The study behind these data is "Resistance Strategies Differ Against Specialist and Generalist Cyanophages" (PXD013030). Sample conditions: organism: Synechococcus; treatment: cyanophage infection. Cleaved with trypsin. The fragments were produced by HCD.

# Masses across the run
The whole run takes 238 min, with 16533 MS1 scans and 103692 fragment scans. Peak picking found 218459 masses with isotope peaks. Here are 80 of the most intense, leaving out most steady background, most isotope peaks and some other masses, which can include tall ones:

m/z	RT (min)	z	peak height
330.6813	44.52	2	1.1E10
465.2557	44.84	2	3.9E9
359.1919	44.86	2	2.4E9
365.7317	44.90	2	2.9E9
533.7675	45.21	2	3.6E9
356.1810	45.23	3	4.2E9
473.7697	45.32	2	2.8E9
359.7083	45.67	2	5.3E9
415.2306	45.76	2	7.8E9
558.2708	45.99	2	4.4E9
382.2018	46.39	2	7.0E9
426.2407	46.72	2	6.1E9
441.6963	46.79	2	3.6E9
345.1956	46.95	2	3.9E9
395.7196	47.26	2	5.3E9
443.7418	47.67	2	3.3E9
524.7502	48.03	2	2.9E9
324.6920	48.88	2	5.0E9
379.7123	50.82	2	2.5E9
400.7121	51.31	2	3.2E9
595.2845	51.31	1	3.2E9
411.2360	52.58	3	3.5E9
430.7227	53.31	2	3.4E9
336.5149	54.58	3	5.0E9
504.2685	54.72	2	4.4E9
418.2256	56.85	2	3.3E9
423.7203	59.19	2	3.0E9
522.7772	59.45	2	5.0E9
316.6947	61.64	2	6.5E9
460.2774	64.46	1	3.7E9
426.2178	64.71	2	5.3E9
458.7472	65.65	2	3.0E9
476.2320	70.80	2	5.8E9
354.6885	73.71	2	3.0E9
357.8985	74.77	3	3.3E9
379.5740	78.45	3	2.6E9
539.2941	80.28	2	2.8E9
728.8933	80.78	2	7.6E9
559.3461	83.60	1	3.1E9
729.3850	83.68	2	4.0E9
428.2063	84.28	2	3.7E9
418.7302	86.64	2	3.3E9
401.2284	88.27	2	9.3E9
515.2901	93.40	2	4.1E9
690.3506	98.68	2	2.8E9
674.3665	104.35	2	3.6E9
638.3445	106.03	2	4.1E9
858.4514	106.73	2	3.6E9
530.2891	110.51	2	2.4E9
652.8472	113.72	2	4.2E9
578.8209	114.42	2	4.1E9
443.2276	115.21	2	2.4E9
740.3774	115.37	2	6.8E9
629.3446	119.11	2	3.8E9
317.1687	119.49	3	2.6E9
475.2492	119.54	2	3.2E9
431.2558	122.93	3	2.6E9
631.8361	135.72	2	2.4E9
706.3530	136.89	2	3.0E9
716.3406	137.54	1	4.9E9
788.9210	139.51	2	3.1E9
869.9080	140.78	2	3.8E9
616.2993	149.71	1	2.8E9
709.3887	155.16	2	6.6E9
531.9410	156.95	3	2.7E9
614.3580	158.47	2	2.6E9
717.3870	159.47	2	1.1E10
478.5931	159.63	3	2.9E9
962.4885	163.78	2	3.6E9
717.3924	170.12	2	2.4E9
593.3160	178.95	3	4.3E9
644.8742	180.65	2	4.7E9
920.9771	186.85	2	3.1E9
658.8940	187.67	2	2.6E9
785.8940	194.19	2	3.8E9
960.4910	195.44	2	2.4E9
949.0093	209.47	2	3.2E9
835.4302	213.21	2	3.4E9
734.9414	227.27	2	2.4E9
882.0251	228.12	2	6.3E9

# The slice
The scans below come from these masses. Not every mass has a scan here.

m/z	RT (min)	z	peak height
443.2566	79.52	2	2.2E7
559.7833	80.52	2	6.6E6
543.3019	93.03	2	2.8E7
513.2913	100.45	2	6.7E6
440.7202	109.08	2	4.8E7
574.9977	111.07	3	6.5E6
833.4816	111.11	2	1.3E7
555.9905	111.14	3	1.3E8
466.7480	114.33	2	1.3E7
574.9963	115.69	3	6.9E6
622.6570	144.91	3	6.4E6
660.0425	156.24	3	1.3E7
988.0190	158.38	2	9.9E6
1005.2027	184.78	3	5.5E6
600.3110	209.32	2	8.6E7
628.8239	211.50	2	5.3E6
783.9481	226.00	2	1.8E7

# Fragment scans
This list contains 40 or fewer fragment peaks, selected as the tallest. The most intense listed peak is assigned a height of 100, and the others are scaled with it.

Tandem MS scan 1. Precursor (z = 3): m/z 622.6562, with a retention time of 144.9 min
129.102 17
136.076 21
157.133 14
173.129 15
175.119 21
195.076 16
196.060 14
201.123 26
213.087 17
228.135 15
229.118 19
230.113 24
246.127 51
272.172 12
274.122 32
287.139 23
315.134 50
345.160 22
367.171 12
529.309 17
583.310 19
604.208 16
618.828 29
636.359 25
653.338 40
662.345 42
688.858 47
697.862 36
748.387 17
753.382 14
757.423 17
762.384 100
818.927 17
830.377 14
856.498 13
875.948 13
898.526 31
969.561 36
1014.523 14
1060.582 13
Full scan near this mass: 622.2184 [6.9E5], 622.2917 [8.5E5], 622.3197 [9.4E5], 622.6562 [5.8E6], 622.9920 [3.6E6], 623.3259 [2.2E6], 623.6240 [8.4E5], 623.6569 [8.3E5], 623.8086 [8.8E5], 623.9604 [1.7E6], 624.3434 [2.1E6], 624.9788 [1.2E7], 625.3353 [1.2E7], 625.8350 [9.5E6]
What it could be:
- TQHLRPGFLDASAELNP, probability 99%
Assigned peaks: 201.12 int(LD-CO) | 213.09 b2-NH3 | 228.14 int(LN) | 229.12 int(LD) | 230.11 b2 | 367.17 b3 | 583.31 b10²⁺ | 618.83 b11²⁺ | 636.36 b5 | 653.34 b12-H2O²⁺ | 662.35 b12²⁺ | 688.86 b13-H2O²⁺ | 697.86 b13²⁺ | 753.38 b14-H2O²⁺ | 762.38 b14²⁺ | 818.93 b15²⁺ | 875.95 b16²⁺

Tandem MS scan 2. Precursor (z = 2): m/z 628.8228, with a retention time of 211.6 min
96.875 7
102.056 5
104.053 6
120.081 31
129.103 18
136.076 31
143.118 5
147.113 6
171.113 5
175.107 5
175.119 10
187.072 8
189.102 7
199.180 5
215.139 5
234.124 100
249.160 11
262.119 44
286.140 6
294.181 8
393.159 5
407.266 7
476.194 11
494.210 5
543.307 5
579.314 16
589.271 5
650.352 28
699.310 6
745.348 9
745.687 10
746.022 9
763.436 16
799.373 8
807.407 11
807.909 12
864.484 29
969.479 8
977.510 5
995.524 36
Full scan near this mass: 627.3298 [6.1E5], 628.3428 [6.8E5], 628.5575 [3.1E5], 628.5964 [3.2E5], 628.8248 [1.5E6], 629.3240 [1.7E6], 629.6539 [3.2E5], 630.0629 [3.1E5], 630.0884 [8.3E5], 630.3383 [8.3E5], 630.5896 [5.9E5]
What it could be:
- (+57.02)-GFMTIAGDLFK, probability 70%
Assigned peaks: 104.05 Imm-M | 120.08 Imm-F | 129.10 y1-H2O | 147.11 y1 | 215.14 int(TI) | 234.12 a2 | 262.12 b2 | 286.14 int(GDL) | 294.18 y2 | 393.16 b3 | 407.27 y3 | 476.19 b4-H2O | 494.21 b4 | 579.31 y5 | 650.35 y6 | 763.44 y7 | 864.48 y8 | 977.51 y9-H2O | 995.52 y9

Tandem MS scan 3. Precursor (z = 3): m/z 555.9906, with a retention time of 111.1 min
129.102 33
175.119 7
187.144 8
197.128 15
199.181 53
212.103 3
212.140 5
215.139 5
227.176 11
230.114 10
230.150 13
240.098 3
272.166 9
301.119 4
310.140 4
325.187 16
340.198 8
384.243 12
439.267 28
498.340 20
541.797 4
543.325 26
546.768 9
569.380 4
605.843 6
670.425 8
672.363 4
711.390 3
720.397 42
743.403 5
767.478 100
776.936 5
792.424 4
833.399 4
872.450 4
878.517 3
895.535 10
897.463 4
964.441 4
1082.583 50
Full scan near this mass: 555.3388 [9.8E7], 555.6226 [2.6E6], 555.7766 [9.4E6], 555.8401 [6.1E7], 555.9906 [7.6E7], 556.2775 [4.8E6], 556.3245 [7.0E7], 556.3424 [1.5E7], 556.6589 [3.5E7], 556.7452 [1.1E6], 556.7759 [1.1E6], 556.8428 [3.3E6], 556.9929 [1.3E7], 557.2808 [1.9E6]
What it could be:
- LIGATKPLEAEPGTIR, probability 99%
Assigned peaks: 175.12 y1 | 199.18 a2 | 212.10 int(GAT-H2O) | 212.14 int(TK-H2O) | 227.18 b2 | 230.11 int(GAT) | 230.15 int(TK) | 272.17 y5²⁺ | 541.80 y10²⁺ | 543.33 y5 | 605.84 y11²⁺ | 672.36 y6 | 711.39 y14-H2O²⁺ | 720.40 y14²⁺ | 743.40 y7 | 776.94 y15²⁺ | 872.45 y8 | 1082.58 y10
Probably mixed in: ITQPTAPLIR [z=2] - 215.14 b2 | 498.34 y4 | 569.38 y5 | 670.43 y6 | 767.48 y7 | 895.54 y8

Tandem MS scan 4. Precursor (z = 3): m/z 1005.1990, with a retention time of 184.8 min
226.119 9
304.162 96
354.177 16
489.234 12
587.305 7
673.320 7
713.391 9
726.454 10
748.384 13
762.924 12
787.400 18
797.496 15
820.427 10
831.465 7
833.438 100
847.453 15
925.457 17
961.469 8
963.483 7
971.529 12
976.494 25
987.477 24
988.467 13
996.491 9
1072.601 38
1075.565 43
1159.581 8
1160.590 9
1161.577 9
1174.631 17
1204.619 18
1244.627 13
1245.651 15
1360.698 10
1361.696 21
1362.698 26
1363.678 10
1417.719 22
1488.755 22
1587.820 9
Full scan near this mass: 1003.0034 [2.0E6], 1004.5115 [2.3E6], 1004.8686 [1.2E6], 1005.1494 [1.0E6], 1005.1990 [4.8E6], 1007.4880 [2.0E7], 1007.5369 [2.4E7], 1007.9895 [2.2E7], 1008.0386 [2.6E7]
What it could be:
- RLETLLASSTPQQVAGDAVVEVNTTDGIK picked at isotope +1, probability 90%
Assigned peaks: 354.18 int(PQQ) | 713.39 b13²⁺ | 726.45 b6 | 748.38 y7 | 762.92 b14²⁺ | 797.50 b7 | 847.45 y8 | 976.49 y9 | 1072.60 b10 | 1075.57 y10 | 1174.63 y11 | 1360.70 y13 | 1361.70 y13 isotope | 1362.70 y13 2nd isotope | 1417.72 y14 | 1488.76 y15 | 1587.82 y16

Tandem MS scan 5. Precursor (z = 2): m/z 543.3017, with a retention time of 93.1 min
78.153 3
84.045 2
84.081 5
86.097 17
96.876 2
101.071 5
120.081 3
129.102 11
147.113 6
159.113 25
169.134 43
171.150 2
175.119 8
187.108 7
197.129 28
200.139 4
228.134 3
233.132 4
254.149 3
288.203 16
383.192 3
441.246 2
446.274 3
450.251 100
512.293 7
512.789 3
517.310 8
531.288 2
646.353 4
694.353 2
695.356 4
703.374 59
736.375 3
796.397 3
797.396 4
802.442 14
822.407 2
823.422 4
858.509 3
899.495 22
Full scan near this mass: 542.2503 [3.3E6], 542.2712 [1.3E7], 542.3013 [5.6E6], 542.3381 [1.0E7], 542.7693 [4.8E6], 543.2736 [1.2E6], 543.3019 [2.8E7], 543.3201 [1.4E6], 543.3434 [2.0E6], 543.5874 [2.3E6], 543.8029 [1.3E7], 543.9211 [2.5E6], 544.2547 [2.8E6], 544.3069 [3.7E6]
What it could be:
- SVPVGEATLGR, probability 99%
Assigned peaks: 84.05 Imm-E-H2O | 86.10 Imm-L/I | 159.11 a2 | 169.13 int(VP-CO) | 175.12 y1 | 187.11 b2 | 197.13 int(VP) | 254.15 int(PVG) | 383.19 int(PVGE) | 441.25 y9-H2O²⁺ | 446.27 y4 | 450.25 y9²⁺ | 517.31 y5 | 646.35 y6 | 703.37 y7 | 802.44 y8 | 899.50 y9

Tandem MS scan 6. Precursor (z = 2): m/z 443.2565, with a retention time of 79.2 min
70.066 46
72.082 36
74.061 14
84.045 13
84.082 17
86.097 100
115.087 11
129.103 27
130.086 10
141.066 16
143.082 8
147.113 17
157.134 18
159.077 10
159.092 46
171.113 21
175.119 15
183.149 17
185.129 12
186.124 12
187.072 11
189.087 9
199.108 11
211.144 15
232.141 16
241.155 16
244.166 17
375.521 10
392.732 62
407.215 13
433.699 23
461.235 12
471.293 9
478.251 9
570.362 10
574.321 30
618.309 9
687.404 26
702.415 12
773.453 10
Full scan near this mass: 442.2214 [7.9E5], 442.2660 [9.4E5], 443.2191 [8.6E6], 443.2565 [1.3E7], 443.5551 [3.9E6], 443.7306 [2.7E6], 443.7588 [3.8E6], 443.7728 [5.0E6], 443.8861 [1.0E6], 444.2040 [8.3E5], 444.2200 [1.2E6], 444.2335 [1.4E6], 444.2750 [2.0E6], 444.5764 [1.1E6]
What it could be:
- TPLLDQAK, probability 99%
Assigned peaks: 70.07 Imm-P | 74.06 a1 | 84.05 Imm-Q-NH3 | 84.08 Imm-K-NH3 | 86.10 Imm-L/I | 129.10 y1-H2O | 130.09 y1-NH3 | 147.11 y1 | 171.11 a2 | 183.15 int(PL-CO) | 199.11 b2 | 211.14 int(PL) | 392.73 y7²⁺ | 461.24 y4 | 574.32 y5 | 687.40 y6

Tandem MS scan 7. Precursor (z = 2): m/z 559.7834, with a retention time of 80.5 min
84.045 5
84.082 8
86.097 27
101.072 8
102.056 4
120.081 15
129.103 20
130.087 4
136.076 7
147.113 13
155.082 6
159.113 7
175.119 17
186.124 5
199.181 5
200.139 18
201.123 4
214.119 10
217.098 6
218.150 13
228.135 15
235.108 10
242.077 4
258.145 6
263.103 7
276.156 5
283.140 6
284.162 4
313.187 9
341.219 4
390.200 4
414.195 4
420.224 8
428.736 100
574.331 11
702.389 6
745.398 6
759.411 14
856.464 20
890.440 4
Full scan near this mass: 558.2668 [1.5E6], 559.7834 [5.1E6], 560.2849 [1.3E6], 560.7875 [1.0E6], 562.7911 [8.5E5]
What it could be:
- FDPGQSQAIR, probability 99%
Assigned peaks: 84.05 Imm-Q-NH3 | 86.10 Imm-L/I | 101.07 Imm-Q | 120.08 Imm-F | 155.08 int(PG) | 175.12 y1 | 235.11 a2 | 263.10 b2 | 283.14 int(PGQ) | 313.19 int(QAI) | 420.22 y8-NH3²⁺ | 428.74 y8²⁺ | 574.33 y5 | 702.39 y6 | 759.41 y7 | 856.46 y8

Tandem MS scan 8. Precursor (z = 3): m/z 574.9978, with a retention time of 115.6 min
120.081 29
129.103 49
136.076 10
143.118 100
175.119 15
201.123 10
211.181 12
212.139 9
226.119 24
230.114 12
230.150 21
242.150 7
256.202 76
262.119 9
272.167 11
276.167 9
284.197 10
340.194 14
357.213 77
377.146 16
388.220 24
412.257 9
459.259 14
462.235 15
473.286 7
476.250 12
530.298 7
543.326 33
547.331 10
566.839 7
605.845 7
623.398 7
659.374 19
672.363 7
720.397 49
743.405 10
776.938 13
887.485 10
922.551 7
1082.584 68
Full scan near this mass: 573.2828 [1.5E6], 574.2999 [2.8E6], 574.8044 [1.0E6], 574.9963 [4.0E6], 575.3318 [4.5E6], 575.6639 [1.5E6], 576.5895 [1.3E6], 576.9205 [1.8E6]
Against scan 3, this peptide measures about 57.02 Da heavier. The peaks in common include that scan's y5, y5²⁺, y6, y7, y10, y11²⁺, y14²⁺ and y15²⁺. Moved by the same mass: that scan's b2 to 284.20.
What it could be:
- (+57.02)-LIGATKPLEAEPGTIR, probability 85%
Assigned peaks: 143.12 a1 | 175.12 y1 | 212.14 int(TK-H2O) | 230.11 int(GAT) | 230.15 int(TK) | 242.15 int(IGA) | 256.20 a2 | 272.17 y5²⁺ | 284.20 b2 | 412.26 b4 | 543.33 y5 | 605.85 y11²⁺ | 672.36 y6 | 720.40 y14²⁺ | 743.41 y7 | 776.94 y15²⁺ | 1082.58 y10

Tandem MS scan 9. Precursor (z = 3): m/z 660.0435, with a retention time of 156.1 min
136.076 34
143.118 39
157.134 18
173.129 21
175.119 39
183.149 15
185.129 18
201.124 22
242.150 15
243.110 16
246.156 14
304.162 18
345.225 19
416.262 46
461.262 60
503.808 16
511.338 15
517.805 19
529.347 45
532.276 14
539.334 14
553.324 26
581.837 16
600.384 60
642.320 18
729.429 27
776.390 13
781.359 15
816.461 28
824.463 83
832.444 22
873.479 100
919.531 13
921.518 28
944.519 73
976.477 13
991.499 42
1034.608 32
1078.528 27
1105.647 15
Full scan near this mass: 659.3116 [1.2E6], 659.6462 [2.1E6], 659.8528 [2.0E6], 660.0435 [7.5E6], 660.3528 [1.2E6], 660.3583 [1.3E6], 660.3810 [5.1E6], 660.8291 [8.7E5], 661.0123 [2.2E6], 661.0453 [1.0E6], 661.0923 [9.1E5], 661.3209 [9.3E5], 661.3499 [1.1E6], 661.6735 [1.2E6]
What it could be:
- GAILRPTDPLAGSEALAVAR, probability 99%
Assigned peaks: 157.13 int(AI-CO) | 175.12 y1 | 185.13 int(AI) | 242.15 b3 | 246.16 y2 | 345.23 y3 | 416.26 y4 | 461.26 b9²⁺ | 511.34 b5 | 517.81 b10²⁺ | 529.35 y5 | 553.32 b11²⁺ | 581.84 b12²⁺ | 600.38 y6 | 729.43 y7 | 816.46 y8 | 824.46 b8 | 873.48 y9 | 921.52 b9 | 944.52 y10 | 1034.61 b10 | 1105.65 b11

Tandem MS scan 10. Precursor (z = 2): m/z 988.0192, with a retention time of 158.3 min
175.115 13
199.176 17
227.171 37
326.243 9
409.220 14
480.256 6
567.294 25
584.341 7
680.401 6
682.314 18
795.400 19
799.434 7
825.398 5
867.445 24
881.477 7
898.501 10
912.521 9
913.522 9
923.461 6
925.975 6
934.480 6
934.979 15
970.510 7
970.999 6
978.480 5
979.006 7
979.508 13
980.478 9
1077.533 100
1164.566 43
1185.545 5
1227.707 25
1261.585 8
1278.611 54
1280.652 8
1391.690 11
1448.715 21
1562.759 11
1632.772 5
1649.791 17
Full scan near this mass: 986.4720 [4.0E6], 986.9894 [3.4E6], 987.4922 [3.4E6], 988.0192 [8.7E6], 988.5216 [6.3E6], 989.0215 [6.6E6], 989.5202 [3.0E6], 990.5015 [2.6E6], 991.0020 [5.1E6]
What it could be:
- LLVSNGLNSPGQLDSASFR, probability 99%
Assigned peaks: 326.24 b3 | 409.22 y3 | 480.26 y4 | 567.29 y5 | 584.34 b6 | 680.40 b7-NH3 | 682.31 y6 | 795.40 y7 | 825.40 y16²⁺ | 881.48 b9-NH3 | 898.50 b9 | 923.46 y8 | 979.01 p-H2O²⁺ | 979.51 p-NH3²⁺ | 980.48 y9 | 1077.53 y10 | 1164.57 y11 | 1261.59 y12-NH3 | 1278.61 y12 | 1391.69 y13 | 1448.72 y14 | 1562.76 y15 | 1632.77 y16-NH3 | 1649.79 y16

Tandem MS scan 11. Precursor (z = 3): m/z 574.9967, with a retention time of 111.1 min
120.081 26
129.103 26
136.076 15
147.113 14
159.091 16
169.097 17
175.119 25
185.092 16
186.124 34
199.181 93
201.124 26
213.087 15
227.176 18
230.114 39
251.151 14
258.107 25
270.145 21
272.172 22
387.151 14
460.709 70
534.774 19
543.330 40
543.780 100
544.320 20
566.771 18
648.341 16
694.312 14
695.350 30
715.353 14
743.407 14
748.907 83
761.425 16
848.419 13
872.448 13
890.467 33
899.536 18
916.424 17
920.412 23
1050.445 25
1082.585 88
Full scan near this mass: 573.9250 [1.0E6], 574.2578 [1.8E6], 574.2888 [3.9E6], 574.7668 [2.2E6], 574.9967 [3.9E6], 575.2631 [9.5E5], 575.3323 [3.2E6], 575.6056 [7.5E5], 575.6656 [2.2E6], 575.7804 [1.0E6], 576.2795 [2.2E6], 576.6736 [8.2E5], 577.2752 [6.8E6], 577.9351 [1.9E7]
What it could be:
- LIGATK(+57.02)PLEAEPGTIR, probability 35%
Assigned peaks: 175.12 y1 | 186.12 y3-H2O²⁺ | 199.18 a2 | 227.18 b2 | 230.11 int(GAT) | 543.33 y5 | 743.41 y7 | 748.91 y14²⁺ | 872.45 y8 | 1082.59 y10

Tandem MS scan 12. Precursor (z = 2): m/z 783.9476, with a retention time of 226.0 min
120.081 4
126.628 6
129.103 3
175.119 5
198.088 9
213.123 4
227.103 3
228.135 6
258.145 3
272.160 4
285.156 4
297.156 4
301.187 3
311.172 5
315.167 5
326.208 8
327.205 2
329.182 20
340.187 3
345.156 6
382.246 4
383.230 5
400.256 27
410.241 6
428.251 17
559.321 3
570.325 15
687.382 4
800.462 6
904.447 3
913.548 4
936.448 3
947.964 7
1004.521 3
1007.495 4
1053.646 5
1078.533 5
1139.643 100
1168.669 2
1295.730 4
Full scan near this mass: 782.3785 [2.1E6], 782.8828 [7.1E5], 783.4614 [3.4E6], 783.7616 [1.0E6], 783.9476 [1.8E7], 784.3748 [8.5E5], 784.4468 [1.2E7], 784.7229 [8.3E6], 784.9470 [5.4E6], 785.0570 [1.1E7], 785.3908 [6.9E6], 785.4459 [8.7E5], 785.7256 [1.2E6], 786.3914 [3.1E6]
What it could be:
- TGLGVPEILQAVVDR, probability 99%
Assigned peaks: 175.12 y1 | 227.10 int(PE) | 228.14 int(GLG) | 272.16 b3 | 301.19 a4 | 311.17 b4-H2O | 327.21 int(GLGV) | 329.18 b4 | 340.19 int(PEI) | 400.26 a5 | 410.24 b5-H2O | 428.25 b5 | 559.32 y5 | 570.33 y10²⁺ | 687.38 y6 | 800.46 y7 | 913.55 y8 | 1139.64 y10 | 1295.73 y12

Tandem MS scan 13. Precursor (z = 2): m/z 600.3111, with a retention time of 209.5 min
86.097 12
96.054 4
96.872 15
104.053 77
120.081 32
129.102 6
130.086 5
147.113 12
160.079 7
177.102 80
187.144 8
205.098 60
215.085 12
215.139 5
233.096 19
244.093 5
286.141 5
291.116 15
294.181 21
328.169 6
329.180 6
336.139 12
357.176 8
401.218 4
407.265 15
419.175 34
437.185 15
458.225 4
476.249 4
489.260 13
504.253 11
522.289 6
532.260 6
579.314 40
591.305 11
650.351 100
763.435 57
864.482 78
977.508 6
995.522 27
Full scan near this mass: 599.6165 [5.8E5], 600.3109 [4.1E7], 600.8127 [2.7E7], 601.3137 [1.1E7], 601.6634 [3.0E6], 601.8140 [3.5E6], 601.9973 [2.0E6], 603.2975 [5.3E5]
What it could be:
- GFMTIAGDLFK, probability 99%
Assigned peaks: 86.10 Imm-L/I | 104.05 Imm-M | 120.08 Imm-F | 129.10 y1-H2O | 130.09 y1-NH3 | 147.11 y1 | 177.10 a2 | 187.14 int(TI-CO) | 205.10 b2 | 215.09 int(MT-H2O) | 215.14 int(TI) | 233.10 int(MT) | 244.09 int(AGD) | 286.14 int(GDL) | 294.18 y2 | 336.14 b3 | 357.18 int(IAGD) | 407.27 y3 | 419.18 b4-H2O | 437.19 b4 | 489.26 y9-H2O²⁺ | 522.29 y4 | 532.26 b5-H2O | 579.31 y5 | 591.31 p-H2O²⁺ | 650.35 y6 | 763.44 y7 | 864.48 y8 | 977.51 y9-H2O | 995.52 y9

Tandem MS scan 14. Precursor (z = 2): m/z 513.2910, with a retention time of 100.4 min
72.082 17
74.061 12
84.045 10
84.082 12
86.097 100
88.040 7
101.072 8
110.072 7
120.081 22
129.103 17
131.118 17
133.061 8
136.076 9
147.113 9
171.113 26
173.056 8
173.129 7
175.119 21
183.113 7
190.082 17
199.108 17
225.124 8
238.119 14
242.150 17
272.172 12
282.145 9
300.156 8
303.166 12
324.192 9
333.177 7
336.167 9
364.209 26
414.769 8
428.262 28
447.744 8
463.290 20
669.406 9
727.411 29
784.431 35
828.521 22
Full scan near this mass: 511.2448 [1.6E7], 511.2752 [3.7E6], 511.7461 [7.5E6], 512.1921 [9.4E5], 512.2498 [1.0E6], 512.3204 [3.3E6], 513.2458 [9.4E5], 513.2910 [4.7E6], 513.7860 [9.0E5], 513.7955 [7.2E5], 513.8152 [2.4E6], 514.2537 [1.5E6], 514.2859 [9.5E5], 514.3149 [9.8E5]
What it could be:
- LQDQLPGVR, probability 99%
Assigned peaks: 72.08 Imm-V | 84.05 Imm-Q-NH3 | 86.10 Imm-L/I | 88.04 Imm-D | 101.07 Imm-Q | 175.12 y1 | 225.12 b2-NH3 | 242.15 b2 | 428.26 y4 | 447.74 y8-H2O²⁺ | 669.41 y6 | 784.43 y7

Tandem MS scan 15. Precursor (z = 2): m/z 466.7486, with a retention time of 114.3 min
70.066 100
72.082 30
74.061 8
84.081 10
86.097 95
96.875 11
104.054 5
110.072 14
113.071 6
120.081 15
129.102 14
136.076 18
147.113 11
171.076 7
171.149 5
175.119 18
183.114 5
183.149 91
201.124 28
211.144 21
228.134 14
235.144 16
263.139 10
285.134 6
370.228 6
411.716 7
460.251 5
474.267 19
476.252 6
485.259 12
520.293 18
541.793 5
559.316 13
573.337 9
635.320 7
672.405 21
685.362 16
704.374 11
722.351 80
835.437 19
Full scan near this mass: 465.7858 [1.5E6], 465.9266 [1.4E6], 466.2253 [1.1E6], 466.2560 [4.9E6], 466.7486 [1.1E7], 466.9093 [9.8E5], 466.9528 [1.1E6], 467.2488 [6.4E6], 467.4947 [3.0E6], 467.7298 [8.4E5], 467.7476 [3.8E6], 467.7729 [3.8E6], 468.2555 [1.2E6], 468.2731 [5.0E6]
What it could be:
- PISDMLTR, probability 99%
Assigned peaks: 70.07 Imm-P | 74.06 Imm-T | 86.10 Imm-L/I | 104.05 Imm-M | 175.12 y1 | 183.11 int(IS-H2O) | 183.15 a2 | 201.12 int(IS) | 211.14 b2 | 520.29 y4 | 635.32 y5 | 722.35 y6 | 835.44 y7

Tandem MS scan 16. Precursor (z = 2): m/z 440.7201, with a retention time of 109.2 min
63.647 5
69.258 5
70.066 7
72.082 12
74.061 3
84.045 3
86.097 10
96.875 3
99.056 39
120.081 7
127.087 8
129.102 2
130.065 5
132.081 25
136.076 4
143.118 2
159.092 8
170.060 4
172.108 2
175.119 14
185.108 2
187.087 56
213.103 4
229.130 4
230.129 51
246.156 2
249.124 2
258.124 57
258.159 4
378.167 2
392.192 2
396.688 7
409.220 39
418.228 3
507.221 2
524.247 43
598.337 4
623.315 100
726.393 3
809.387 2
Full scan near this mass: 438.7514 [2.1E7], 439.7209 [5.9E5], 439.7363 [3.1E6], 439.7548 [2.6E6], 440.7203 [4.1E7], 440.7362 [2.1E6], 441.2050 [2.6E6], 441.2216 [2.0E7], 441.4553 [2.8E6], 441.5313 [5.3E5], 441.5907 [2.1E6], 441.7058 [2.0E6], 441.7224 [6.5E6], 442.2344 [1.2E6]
What it could be:
- AWVDYAR, probability 99%
Assigned peaks: 72.08 Imm-V | 136.08 Imm-Y | 159.09 Imm-W | 175.12 y1 | 229.13 y2-NH3 | 230.13 a2 | 246.16 y2 | 258.12 b2 | 378.17 int(VDY) | 392.19 y3-NH3 | 396.69 y6-NH3²⁺ | 409.22 y3 | 507.22 y4-NH3 | 524.25 y4 | 623.32 y5 | 809.39 y6

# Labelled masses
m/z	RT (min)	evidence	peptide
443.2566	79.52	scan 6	TPLLDQAK
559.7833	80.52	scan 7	FDPGQSQAIR
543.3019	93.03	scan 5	SVPVGEATLGR
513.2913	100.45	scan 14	LQDQLPGVR
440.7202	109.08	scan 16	AWVDYAR
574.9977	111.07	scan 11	LIGATK(+57.02)PLEAEPGTIR (only a guess)
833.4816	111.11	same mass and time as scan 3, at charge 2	LIGATKPLEAEPGTIR
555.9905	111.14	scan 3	LIGATKPLEAEPGTIR
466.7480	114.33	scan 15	PISDMLTR
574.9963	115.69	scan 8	(+57.02)-LIGATKPLEAEPGTIR
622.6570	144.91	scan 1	TQHLRPGFLDASAELNP
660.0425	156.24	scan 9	GAILRPTDPLAGSEALAVAR
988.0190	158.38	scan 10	LLVSNGLNSPGQLDSASFR
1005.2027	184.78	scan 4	RLETLLASSTPQQVAGDAVVEVNTTDGIK picked at isotope +1
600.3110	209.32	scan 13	GFMTIAGDLFK
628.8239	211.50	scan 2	(+57.02)-GFMTIAGDLFK (uncertain)
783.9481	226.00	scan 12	TGLGVPEILQAVVDR